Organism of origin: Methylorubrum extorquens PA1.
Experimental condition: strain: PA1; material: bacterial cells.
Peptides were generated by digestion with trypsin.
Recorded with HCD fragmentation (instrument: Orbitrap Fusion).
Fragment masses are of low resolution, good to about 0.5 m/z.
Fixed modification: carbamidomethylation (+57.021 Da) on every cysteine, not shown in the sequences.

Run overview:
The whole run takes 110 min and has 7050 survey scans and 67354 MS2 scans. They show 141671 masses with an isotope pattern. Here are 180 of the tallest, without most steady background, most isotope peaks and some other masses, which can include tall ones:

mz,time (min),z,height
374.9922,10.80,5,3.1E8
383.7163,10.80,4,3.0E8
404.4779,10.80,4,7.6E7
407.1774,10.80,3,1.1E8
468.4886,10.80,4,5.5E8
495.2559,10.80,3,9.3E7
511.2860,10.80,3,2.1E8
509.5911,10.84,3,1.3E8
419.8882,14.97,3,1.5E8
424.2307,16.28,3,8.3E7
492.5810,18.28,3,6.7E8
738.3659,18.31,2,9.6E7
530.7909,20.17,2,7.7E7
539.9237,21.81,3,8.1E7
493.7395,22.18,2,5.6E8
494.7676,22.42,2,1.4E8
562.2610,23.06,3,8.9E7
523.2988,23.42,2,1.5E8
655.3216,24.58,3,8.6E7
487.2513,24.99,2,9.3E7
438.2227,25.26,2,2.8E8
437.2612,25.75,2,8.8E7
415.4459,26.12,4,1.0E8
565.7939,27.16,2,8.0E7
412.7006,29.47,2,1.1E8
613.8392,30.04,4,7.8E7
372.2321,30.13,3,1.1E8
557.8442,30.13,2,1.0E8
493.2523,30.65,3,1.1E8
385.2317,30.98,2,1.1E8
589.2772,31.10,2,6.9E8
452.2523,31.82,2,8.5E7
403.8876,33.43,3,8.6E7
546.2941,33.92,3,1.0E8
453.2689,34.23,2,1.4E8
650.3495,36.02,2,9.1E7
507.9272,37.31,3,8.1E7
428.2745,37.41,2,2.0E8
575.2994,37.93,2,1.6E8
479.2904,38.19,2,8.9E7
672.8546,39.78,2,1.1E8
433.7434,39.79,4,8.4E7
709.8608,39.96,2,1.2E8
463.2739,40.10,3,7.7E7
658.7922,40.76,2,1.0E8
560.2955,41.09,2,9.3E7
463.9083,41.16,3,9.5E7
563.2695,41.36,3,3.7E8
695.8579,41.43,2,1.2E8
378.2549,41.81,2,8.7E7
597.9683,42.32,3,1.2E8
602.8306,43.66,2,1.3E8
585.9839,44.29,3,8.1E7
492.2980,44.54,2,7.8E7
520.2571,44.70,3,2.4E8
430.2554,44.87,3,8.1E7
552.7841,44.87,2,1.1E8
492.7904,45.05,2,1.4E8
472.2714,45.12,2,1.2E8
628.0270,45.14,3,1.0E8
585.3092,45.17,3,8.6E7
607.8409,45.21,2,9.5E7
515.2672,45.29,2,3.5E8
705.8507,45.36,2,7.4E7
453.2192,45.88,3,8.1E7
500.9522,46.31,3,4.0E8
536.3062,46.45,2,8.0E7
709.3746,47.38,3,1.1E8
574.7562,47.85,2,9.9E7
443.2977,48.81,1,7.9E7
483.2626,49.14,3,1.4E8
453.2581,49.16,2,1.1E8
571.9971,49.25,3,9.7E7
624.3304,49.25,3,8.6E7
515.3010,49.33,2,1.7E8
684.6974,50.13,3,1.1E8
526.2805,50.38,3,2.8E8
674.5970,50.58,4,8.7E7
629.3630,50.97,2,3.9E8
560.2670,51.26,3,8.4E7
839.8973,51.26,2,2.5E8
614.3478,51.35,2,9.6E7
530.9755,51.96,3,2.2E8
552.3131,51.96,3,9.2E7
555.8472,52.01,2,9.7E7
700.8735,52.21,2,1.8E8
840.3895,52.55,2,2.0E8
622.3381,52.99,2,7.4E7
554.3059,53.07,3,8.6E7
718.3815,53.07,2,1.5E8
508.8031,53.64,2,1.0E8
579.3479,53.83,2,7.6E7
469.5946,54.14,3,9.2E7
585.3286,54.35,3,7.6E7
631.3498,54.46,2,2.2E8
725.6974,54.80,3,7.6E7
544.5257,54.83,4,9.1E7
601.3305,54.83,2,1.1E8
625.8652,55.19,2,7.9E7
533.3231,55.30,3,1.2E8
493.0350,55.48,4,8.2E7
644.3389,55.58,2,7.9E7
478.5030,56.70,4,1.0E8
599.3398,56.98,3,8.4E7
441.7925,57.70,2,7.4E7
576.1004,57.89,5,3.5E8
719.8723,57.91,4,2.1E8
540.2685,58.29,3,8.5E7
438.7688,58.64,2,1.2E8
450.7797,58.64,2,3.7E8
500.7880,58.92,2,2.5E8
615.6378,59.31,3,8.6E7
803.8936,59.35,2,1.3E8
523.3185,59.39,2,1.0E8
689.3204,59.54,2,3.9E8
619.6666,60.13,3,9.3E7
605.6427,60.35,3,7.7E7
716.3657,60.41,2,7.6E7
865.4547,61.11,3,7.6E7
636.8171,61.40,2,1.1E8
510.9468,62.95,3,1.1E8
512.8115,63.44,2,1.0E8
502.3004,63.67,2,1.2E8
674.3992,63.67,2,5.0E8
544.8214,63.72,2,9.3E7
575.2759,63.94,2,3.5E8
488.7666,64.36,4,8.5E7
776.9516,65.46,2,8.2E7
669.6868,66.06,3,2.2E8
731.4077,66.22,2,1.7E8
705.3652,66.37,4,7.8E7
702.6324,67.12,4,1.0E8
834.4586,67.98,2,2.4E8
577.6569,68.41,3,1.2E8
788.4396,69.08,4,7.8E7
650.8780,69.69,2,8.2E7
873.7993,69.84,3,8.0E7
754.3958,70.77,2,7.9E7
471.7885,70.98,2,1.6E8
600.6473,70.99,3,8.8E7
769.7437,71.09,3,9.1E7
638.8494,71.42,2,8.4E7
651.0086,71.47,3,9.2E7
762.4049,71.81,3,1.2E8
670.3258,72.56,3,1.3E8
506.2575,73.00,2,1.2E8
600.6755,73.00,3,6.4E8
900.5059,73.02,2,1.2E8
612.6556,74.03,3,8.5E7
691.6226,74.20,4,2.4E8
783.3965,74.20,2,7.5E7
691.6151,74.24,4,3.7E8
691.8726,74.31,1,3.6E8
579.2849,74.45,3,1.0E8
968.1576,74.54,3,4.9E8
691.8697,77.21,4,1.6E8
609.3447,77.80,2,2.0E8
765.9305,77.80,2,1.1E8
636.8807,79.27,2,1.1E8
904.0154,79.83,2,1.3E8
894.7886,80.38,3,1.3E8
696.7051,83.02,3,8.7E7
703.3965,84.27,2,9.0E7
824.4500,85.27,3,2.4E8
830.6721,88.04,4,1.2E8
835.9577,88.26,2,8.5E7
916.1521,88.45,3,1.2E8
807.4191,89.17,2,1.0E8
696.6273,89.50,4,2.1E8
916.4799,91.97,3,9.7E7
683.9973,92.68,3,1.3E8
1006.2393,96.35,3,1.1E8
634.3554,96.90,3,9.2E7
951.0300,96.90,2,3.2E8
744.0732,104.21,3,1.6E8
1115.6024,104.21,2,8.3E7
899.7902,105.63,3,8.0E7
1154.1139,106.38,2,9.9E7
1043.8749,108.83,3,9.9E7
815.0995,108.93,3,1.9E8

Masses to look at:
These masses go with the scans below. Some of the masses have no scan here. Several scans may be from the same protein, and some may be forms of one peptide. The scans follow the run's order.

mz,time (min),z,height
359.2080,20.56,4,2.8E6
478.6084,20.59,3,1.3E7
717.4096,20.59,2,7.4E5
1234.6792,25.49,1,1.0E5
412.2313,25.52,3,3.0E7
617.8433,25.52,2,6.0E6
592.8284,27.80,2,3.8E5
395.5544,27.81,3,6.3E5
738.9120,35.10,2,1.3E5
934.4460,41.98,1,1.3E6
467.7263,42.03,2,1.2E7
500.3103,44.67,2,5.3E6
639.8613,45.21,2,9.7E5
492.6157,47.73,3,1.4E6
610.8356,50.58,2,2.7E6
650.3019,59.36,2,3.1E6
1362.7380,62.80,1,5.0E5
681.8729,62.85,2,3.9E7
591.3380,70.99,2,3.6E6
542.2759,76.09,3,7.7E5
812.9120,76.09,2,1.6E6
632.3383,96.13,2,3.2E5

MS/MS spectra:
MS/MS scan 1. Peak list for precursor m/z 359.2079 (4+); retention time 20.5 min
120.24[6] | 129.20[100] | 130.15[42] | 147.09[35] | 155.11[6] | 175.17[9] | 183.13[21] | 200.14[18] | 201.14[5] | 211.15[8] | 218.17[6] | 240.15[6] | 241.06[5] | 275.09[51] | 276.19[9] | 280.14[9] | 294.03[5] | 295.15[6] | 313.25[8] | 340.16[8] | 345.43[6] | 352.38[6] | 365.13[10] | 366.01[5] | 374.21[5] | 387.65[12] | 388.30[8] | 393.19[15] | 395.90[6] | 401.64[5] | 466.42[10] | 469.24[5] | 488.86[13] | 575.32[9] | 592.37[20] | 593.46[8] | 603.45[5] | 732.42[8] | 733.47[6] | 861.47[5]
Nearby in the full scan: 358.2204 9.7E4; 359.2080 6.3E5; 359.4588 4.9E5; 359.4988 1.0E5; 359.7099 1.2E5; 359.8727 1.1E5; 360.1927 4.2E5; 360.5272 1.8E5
Leading candidate: AKLAAHPIEEVGAK
Est. probability: 0.99
Source protein: Ketol-acid reductoisomerase (NADP(+)) (ilvC, A9VZF3, Methylorubrum extorquens)
Fragment matches: 147.09 = y1; 218.17 = y2; 275.09 = y3; 374.21 = y4; 200.14 = b2; 313.25 = b3; 592.37 = b6; 466.42 = b9++; 387.65 = b11+++; 129.20 = y1-H2O; 183.13 = b2-NH3; 295.15 = b3-H2O; 575.32 = b6-NH3; 393.19 = b8-NH3++ or b8-H2O++; 593.46 = b6 isotope

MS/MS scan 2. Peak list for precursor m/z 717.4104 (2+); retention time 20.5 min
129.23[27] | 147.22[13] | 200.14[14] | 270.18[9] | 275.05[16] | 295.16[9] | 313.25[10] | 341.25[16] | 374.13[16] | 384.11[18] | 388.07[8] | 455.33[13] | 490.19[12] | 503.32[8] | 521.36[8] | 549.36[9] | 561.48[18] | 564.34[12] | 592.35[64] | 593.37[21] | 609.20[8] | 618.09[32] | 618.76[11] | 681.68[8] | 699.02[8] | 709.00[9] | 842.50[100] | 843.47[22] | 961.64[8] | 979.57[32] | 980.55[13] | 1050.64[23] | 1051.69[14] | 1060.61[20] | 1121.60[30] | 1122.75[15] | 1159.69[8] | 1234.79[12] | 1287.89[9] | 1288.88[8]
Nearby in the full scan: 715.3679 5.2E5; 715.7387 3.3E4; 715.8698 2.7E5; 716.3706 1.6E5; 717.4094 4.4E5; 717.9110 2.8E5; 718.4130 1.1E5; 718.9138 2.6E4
Same neutral mass as scan 1, in a different charge state and at about the same time. Recurring here: that scan's b2, b3, b6, y1 and y4.
Leading candidate: AKLAAHPIEEVGAK
Est. probability: 0.99
Source protein: Ketol-acid reductoisomerase (NADP(+)) (ilvC, A9VZF3, Methylorubrum extorquens)
Fragment matches: 147.22 = y1; 374.13 = y4; 503.32 = y5; 842.50 = y8; 979.57 = y9; 490.19 = y9++; 1050.64 = y10; 1121.60 = y11; 561.48 = y11++; 1234.79 = y12; 618.09 = y12++; 681.68 = y13++; 200.14 = b2; 313.25 = b3; 455.33 = b5; 592.35 = b6; 1060.61 = b10; 1159.69 = b11; 129.23 = y1-H2O; 961.64 = y9-H2O; 295.16 = b3-H2O; 564.34 = a6; 593.37 = b6 isotope; 843.47 = y8 isotope; 980.55 = y9 isotope; 1051.69 = y10 isotope; 1122.75 = y11 isotope

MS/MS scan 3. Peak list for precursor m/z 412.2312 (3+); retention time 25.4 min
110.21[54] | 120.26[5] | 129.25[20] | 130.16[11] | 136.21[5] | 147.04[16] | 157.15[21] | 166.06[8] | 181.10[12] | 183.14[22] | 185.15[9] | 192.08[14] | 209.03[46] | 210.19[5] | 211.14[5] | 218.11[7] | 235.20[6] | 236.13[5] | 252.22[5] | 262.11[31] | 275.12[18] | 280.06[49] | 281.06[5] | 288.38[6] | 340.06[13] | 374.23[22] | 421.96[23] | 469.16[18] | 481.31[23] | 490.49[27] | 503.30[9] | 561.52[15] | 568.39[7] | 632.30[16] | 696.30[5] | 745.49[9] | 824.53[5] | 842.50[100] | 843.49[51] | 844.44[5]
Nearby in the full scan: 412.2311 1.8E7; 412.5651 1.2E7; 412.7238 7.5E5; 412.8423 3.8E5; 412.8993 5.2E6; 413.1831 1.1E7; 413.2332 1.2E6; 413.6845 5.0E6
Compared with scan 1, the neutral mass is about 199.13 Da lighter. Recurring here: that scan's y1, y2, y3 and y4.
Leading candidate: LAAHPIEEVGAK
Est. probability: 0.99
Source protein: Ketol-acid reductoisomerase (NADP(+)) (ilvC, A9VZF3, Methylorubrum extorquens)
Fragment matches: 147.04 = y1; 218.11 = y2; 275.12 = y3; 374.23 = y4; 503.30 = y5; 252.22 = y5++; 632.30 = y6; 745.49 = y7; 842.50 = y8; 421.96 = y8++; 490.49 = y9++; 561.52 = y11++; 185.15 = b2; 824.53 = y8-H2O; 157.15 = a2; 110.21 = Imm-H; 843.49 = y8 isotope

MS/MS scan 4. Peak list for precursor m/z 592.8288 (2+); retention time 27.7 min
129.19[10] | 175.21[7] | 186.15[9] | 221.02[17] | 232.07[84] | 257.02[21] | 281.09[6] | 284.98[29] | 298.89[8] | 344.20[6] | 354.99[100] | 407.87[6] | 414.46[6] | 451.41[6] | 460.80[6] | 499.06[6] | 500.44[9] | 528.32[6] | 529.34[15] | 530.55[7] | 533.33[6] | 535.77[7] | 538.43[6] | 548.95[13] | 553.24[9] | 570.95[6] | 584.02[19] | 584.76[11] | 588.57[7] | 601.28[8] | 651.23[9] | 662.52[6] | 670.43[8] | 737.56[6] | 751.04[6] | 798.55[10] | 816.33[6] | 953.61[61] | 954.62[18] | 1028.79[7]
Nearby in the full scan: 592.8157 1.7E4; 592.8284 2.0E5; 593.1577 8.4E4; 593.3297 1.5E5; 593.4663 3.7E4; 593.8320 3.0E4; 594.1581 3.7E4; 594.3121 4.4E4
Leading candidate: NAALQALRDGR
Est. probability: 0.99
Source protein: Putative ATP-independent RNA helicase, DEAD/DEAH-box family protein (TK0001_0872, A0A2N9AJF3, Methylorubrum extorquens)
Fragment matches: 175.21 = y1; 232.07 = y2; 344.20 = y6++; 500.44 = y9++; 535.77 = y10++; 186.15 = b2; 257.02 = b3; 953.61 = b9; 670.43 = y6-NH3; 798.55 = y7-NH3; 584.02 = prec-H2O++; 954.62 = b9 isotope

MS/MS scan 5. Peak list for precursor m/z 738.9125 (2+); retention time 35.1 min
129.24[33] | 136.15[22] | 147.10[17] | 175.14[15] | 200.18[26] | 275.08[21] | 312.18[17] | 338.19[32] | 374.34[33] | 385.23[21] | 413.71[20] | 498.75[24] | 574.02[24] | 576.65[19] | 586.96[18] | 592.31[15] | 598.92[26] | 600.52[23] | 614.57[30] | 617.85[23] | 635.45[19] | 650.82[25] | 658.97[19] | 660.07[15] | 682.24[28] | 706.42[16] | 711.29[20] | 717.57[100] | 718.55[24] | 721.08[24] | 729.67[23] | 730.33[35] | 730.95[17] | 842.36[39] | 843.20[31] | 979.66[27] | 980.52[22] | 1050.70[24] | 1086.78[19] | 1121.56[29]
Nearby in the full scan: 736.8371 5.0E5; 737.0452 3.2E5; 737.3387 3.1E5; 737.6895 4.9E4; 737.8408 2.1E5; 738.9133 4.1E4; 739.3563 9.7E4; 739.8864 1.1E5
Relative to scan 2, this peptide measures about 43.00 Da heavier. The peaks in common include that scan's y1, y4, y8, y9, y10, y11 and y12++. Moved by the same mass: scan 2's b6 to 635.45.
Leading candidate: [Carbamyl]-AKLAAHPIEEVGAK
Est. probability: 0.70
Also possible: AK[Carbamyl]LAAHPIEEVGAK, probability 0.05
Source protein: Ketol-acid reductoisomerase (NADP(+)) (ilvC, A9VZF3, Methylorubrum extorquens), if the peptide is right
Fragment matches, taking the likeliest candidate: 147.10 = y1; 275.08 = y3; 374.34 = y4; 842.36 = y8; 979.66 = y9; 1050.70 = y10; 1121.56 = y11; 617.85 = y12++; 682.24 = y13++; 635.45 = b6; 129.24 = y1-H2O; 200.18 = y2-H2O; 338.19 = b3-H2O; 1086.78 = b10-NH3; 730.33 = prec-H2O++

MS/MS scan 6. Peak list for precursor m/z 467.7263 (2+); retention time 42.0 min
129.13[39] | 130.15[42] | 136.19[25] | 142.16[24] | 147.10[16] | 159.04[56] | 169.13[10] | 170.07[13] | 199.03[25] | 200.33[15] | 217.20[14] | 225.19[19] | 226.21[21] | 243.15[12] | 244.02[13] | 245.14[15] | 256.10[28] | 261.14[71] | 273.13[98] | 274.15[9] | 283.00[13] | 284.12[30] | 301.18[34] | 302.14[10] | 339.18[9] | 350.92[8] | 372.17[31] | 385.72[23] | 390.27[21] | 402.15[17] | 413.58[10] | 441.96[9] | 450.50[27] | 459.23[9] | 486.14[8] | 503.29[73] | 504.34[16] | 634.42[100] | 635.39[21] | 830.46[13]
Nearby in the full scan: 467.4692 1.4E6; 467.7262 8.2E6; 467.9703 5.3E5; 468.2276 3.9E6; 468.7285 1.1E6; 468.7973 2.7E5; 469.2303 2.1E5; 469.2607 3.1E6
Leading candidate: NWMLENK
Est. probability: 0.99
Source protein: Ketol-acid reductoisomerase (NADP(+)) (ilvC, A9VZF3, Methylorubrum extorquens)
Fragment matches: 147.10 = y1; 261.14 = y2; 390.27 = y3; 503.29 = y4; 634.42 = y5; 301.18 = b2; 129.13 = y1-H2O; 130.15 = y1-NH3; 243.15 = y2-H2O; 372.17 = y3-H2O; 284.12 = b2-NH3; 273.13 = a2; 159.04 = Imm-W; 504.34 = y4 isotope; 635.39 = y5 isotope

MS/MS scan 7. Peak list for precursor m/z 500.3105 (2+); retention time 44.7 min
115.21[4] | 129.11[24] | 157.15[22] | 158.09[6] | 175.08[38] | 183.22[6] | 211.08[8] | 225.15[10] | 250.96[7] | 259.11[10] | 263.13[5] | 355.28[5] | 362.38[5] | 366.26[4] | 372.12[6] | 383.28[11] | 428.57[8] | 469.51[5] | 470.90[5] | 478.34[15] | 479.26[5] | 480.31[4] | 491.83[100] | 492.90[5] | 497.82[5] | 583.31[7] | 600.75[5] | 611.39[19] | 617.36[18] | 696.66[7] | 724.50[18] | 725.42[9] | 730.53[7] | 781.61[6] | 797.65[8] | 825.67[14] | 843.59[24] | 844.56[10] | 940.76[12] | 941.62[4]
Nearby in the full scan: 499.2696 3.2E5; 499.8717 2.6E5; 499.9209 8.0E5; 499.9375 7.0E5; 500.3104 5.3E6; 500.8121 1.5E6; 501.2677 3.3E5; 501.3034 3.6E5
Leading candidate: RLLPMLTR
Est. probability: 0.99
Source protein: Putative ATP-independent RNA helicase, DEAD/DEAH-box family protein (TK0001_0872, A0A2N9AJF3, Methylorubrum extorquens)
Fragment matches: 175.08 = y1; 617.36 = y5; 730.53 = y6; 843.59 = y7; 383.28 = b3; 611.39 = b5; 724.50 = b6; 825.67 = b7; 157.15 = y1-H2O; 259.11 = y2-NH3; 366.26 = b3-NH3; 129.11 = a1; 355.28 = a3; 583.31 = a5; 725.42 = b6 isotope; 844.56 = y7 isotope

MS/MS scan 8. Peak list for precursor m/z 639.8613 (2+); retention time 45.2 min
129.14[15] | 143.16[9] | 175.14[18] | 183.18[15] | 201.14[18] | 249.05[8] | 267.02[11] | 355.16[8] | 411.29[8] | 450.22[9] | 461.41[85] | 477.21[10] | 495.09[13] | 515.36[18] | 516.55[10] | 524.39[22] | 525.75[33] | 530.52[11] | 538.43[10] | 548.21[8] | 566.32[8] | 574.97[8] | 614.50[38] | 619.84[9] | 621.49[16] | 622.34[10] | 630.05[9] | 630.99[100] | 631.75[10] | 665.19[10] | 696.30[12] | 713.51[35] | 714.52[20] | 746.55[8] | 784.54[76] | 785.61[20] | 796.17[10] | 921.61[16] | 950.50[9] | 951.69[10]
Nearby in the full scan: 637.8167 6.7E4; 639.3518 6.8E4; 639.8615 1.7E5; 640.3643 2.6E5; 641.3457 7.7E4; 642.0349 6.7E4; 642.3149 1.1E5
Leading candidate: EVEHAVVNILR
Est. probability: 0.99
Source protein: Putative ATP-independent RNA helicase, DEAD/DEAH-box family protein (TK0001_0872, A0A2N9AJF3, Methylorubrum extorquens)
Fragment matches: 175.14 = y1; 515.36 = y4; 614.50 = y5; 713.51 = y6; 784.54 = y7; 921.61 = y8; 461.41 = y8++; 525.75 = y9++; 566.32 = b5; 477.21 = b4-H2O; 548.21 = b5-H2O; 201.14 = a2; 630.99 = prec-H2O++; 714.52 = y6 isotope; 785.61 = y7 isotope

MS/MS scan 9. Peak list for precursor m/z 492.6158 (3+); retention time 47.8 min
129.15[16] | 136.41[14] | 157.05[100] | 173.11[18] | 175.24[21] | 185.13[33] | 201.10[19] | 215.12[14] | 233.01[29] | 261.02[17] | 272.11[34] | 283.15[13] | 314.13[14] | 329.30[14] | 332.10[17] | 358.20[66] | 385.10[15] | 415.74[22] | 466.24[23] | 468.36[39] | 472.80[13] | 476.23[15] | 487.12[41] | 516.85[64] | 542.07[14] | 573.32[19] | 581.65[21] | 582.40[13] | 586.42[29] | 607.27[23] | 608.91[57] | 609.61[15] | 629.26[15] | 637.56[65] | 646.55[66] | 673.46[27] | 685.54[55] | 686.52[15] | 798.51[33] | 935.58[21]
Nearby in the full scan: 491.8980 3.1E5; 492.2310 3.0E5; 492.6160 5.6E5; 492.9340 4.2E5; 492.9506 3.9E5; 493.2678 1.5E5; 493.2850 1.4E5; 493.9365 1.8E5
Leading candidate: ALEAGVHIVVGTPGR
Est. probability: 0.99
Source protein: Putative ATP-independent RNA helicase, DEAD/DEAH-box family protein (TK0001_0872, A0A2N9AJF3, Methylorubrum extorquens)
Fragment matches: 175.24 = y1; 329.30 = y3; 586.42 = y6; 685.54 = y7; 798.51 = y8; 935.58 = y9; 468.36 = y9++; 646.55 = y13++; 185.13 = b2; 314.13 = b3; 385.10 = b4; 215.12 = y2-NH3; 157.05 = a2 or y1-H2O; 686.52 = y7 isotope

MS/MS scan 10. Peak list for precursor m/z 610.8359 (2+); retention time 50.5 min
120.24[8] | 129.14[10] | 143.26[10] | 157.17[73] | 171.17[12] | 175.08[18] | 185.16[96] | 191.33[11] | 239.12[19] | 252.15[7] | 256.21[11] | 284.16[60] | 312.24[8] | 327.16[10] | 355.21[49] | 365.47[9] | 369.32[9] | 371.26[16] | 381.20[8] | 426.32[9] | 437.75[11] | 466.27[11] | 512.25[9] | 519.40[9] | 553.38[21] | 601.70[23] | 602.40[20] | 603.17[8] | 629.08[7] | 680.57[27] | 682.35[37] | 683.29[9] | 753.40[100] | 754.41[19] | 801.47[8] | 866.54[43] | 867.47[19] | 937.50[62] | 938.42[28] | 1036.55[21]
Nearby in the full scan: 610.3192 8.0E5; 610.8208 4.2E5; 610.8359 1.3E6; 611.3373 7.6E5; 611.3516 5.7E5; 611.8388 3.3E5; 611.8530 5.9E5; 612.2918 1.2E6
Leading candidate: AIVALAESYQR
Est. probability: 0.99
Source protein: Putative ATP-independent RNA helicase, DEAD/DEAH-box family protein (TK0001_0872, A0A2N9AJF3, Methylorubrum extorquens)
Fragment matches: 175.08 = y1; 466.27 = y3; 553.38 = y4; 682.35 = y5; 753.40 = y6; 866.54 = y7; 937.50 = y8; 1036.55 = y9; 185.16 = b2; 284.16 = b3; 355.21 = b4; 157.17 = a2; 256.21 = a3; 601.70 = prec-H2O++; 683.29 = y5 isotope; 754.41 = y6 isotope; 867.47 = y7 isotope; 938.42 = y8 isotope

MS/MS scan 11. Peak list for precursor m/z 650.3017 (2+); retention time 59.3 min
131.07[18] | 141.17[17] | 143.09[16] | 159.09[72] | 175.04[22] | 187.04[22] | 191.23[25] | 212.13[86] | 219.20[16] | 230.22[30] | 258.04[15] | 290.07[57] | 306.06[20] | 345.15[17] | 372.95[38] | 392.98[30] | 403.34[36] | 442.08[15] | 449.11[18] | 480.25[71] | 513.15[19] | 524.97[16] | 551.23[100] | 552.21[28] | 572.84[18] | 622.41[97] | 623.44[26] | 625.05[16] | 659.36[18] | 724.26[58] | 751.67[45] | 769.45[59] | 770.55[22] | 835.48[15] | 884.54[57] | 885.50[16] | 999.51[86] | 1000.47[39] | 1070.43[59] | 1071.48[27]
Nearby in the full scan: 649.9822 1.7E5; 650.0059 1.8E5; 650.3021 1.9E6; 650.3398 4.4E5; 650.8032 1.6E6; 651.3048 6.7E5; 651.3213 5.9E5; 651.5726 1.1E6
Leading candidate: ASAADDFAASFAR
Est. probability: 0.99
Source protein: Putative ATP-independent RNA helicase, DEAD/DEAH-box family protein (TK0001_0872, A0A2N9AJF3, Methylorubrum extorquens)
Fragment matches: 175.04 = y1; 480.25 = y4; 551.23 = y5; 622.41 = y6; 769.45 = y7; 884.54 = y8; 999.51 = y9; 1070.43 = y10; 159.09 = b2; 230.22 = b3; 141.17 = b2-H2O; 212.13 = b3-H2O; 513.15 = b6-H2O; 131.07 = a2; 552.21 = y5 isotope; 623.44 = y6 isotope; 770.55 = y7 isotope; 885.50 = y8 isotope; 1000.47 = y9 isotope; 1071.48 = y10 isotope

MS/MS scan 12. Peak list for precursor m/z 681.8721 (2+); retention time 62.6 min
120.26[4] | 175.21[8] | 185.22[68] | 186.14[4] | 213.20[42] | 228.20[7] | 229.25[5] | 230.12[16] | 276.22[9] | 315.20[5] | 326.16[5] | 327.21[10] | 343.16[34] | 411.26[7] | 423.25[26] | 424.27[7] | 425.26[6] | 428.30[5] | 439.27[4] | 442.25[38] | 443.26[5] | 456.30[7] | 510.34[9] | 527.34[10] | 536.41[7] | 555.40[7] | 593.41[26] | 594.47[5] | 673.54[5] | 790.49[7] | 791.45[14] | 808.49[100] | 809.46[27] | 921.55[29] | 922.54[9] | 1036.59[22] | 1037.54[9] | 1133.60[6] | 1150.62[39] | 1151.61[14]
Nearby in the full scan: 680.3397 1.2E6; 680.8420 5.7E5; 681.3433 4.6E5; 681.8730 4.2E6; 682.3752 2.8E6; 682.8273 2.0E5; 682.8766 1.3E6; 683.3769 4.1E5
Leading candidate: VLNDIQSGIFTR
Est. probability: 0.99
Source protein: Ketol-acid reductoisomerase (NADP(+)) (ilvC, A9VZF3, Methylorubrum extorquens)
Fragment matches: 175.21 = y1; 276.22 = y2; 423.25 = y3; 536.41 = y4; 593.41 = y5; 808.49 = y7; 921.55 = y8; 1036.59 = y9; 1150.62 = y10; 213.20 = b2; 327.21 = b3; 442.25 = b4; 555.40 = b5; 790.49 = y7-H2O; 791.45 = y7-NH3; 1133.60 = y10-NH3; 185.22 = a2; 527.34 = a5; 120.26 = Imm-F; 443.26 = b4 isotope; 594.47 = y5 isotope; 1037.54 = y9 isotope; 1151.61 = y10 isotope

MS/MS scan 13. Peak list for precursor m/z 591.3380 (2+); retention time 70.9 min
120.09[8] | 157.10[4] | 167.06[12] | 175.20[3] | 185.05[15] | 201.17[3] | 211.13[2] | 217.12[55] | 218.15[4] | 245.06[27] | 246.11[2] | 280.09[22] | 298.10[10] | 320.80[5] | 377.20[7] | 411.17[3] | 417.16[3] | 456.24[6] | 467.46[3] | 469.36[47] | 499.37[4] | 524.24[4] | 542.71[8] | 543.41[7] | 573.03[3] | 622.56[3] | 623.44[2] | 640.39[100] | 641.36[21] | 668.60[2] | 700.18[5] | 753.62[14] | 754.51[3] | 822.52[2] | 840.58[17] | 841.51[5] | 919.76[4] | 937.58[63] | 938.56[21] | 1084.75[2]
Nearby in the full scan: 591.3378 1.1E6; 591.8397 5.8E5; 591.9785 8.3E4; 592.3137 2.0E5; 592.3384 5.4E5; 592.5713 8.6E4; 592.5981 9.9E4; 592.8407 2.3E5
Leading candidate: PFPSLPSPLAR
Est. probability: 0.99
Source protein: Putative ATP-independent RNA helicase, DEAD/DEAH-box family protein (TK0001_0872, A0A2N9AJF3, Methylorubrum extorquens)
Fragment matches: 175.20 = y1; 456.24 = y4; 543.41 = y5; 640.39 = y6; 320.80 = y6++; 753.62 = y7; 377.20 = y7++; 840.58 = y8; 937.58 = y9; 469.36 = y9++; 1084.75 = y10; 542.71 = y10++; 245.06 = b2; 157.10 = y1-H2O; 622.56 = y6-H2O; 822.52 = y8-H2O; 411.17 = b4-H2O; 524.24 = b5-H2O; 217.12 = a2; 120.09 = Imm-F; 641.36 = y6 isotope; 754.51 = y7 isotope; 841.51 = y8 isotope; 938.56 = y9 isotope

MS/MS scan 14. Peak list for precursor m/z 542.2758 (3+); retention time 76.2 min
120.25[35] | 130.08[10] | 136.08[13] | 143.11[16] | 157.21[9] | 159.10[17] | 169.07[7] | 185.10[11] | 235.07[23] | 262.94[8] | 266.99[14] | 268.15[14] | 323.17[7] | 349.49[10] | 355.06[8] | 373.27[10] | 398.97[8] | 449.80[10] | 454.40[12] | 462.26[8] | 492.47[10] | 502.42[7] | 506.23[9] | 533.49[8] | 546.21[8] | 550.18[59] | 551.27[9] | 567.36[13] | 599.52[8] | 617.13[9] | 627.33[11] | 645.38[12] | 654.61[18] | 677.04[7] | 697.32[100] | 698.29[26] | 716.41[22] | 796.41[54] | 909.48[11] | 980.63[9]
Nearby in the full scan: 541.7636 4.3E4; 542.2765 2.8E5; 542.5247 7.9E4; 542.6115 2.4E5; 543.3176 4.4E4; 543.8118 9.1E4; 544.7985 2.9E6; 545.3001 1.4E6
Leading candidate: YVDAPVAIVFCNTR
Est. probability: 0.99
Source protein: Putative ATP-independent RNA helicase, DEAD/DEAH-box family protein (TK0001_0872, A0A2N9AJF3, Methylorubrum extorquens)
Fragment matches: 550.18 = y4; 697.32 = y5; 796.41 = y6; 398.97 = y6++; 909.48 = y7; 980.63 = y8; 546.21 = b5; 645.38 = b6; 323.17 = b6++; 716.41 = b7; 157.21 = y1-H2O; 373.27 = y3-NH3; 627.33 = b6-H2O; 235.07 = a2; 120.25 = Imm-F; 136.08 = Imm-Y; 551.27 = y4 isotope; 698.29 = y5 isotope

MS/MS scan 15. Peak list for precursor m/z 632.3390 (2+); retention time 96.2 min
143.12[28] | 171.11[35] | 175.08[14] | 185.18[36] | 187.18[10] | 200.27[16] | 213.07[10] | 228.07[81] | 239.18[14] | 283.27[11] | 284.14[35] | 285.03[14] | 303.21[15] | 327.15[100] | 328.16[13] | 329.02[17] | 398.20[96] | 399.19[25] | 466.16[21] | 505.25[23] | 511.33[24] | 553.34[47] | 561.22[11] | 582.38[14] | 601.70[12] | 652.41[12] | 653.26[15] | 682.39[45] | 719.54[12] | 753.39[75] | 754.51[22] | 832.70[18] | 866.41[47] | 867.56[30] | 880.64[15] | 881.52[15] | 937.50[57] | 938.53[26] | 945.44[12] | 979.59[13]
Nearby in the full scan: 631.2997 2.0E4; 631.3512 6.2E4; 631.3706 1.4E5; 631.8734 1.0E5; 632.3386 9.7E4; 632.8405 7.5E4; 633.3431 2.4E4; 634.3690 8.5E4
Against scan 10, the neutral mass is about 43.01 Da heavier. The peaks in common include that scan's y1, y3, y4, y5, y6, y7 and y8. Shifted by that mass: that scan's b2 to 228.07, b3 to 327.15, b4 to 398.20.
Leading candidate: [Carbamyl]-AIVALAESYQR
Est. probability: 0.85
Source protein: Putative ATP-independent RNA helicase, DEAD/DEAH-box family protein (TK0001_0872, A0A2N9AJF3, Methylorubrum extorquens)
Fragment matches: 175.08 = y1; 303.21 = y2; 466.16 = y3; 553.34 = y4; 682.39 = y5; 753.39 = y6; 866.41 = y7; 937.50 = y8; 228.07 = b2; 327.15 = b3; 398.20 = b4; 511.33 = b5; 582.38 = b6; 200.27 = a2; 399.19 = b4 isotope; 754.51 = y6 isotope; 867.56 = y7 isotope; 938.53 = y8 isotope

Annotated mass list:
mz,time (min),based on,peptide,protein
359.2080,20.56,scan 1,AKLAAHPIEEVGAK,ilvC
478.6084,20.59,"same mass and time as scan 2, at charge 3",AKLAAHPIEEVGAK,ilvC
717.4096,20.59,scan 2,AKLAAHPIEEVGAK,ilvC
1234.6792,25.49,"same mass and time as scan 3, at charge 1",LAAHPIEEVGAK,ilvC
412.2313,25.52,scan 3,LAAHPIEEVGAK,ilvC
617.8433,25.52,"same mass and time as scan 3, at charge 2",LAAHPIEEVGAK,ilvC
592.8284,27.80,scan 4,NAALQALRDGR,"Putative ATP-independent RNA helicase, DEAD/DEAH-box family protein (A0A2N9AJF3)"
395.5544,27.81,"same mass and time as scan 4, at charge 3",NAALQALRDGR,"Putative ATP-independent RNA helicase, DEAD/DEAH-box family protein (A0A2N9AJF3)"
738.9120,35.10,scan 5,[Carbamyl]-AKLAAHPIEEVGAK (uncertain),"ilvC, if the peptide is right"
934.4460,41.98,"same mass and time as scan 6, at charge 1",NWMLENK,ilvC
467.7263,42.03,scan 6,NWMLENK,ilvC
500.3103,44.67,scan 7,RLLPMLTR,"Putative ATP-independent RNA helicase, DEAD/DEAH-box family protein (A0A2N9AJF3)"
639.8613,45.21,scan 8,EVEHAVVNILR,"Putative ATP-independent RNA helicase, DEAD/DEAH-box family protein (A0A2N9AJF3)"
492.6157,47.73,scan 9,ALEAGVHIVVGTPGR,"Putative ATP-independent RNA helicase, DEAD/DEAH-box family protein (A0A2N9AJF3)"
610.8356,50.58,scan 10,AIVALAESYQR,"Putative ATP-independent RNA helicase, DEAD/DEAH-box family protein (A0A2N9AJF3)"
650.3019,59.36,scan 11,ASAADDFAASFAR,"Putative ATP-independent RNA helicase, DEAD/DEAH-box family protein (A0A2N9AJF3)"
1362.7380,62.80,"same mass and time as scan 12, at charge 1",VLNDIQSGIFTR,ilvC
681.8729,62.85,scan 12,VLNDIQSGIFTR,ilvC
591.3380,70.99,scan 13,PFPSLPSPLAR,"Putative ATP-independent RNA helicase, DEAD/DEAH-box family protein (A0A2N9AJF3)"
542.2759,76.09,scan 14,YVDAPVAIVFCNTR,"Putative ATP-independent RNA helicase, DEAD/DEAH-box family protein (A0A2N9AJF3)"
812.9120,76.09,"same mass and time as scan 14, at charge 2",YVDAPVAIVFCNTR,"Putative ATP-independent RNA helicase, DEAD/DEAH-box family protein (A0A2N9AJF3)"
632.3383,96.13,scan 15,[Carbamyl]-AIVALAESYQR,"Putative ATP-independent RNA helicase, DEAD/DEAH-box family protein (A0A2N9AJF3)"

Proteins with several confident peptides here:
- Scans 1, 2, 3, 6 and 12: 4 peptides of Ketol-acid reductoisomerase (NADP(+)) (ilvC, A9VZF3, Methylorubrum extorquens). These scans cover residues 278-296 and 307-320 of its 339 residues. Scan 5 may belong here too.
- Scans 4, 7, 8, 9, 10, 11, 13, 14 and 15: 8 peptides of Putative ATP-independent RNA helicase, DEAD/DEAH-box family protein (TK0001_0872, A0A2N9AJF3, Methylorubrum extorquens). These scans cover residues 2-12, 118-132, 190-200, 228-252, 282-292, 483-490 and 515-527 of its 568 residues.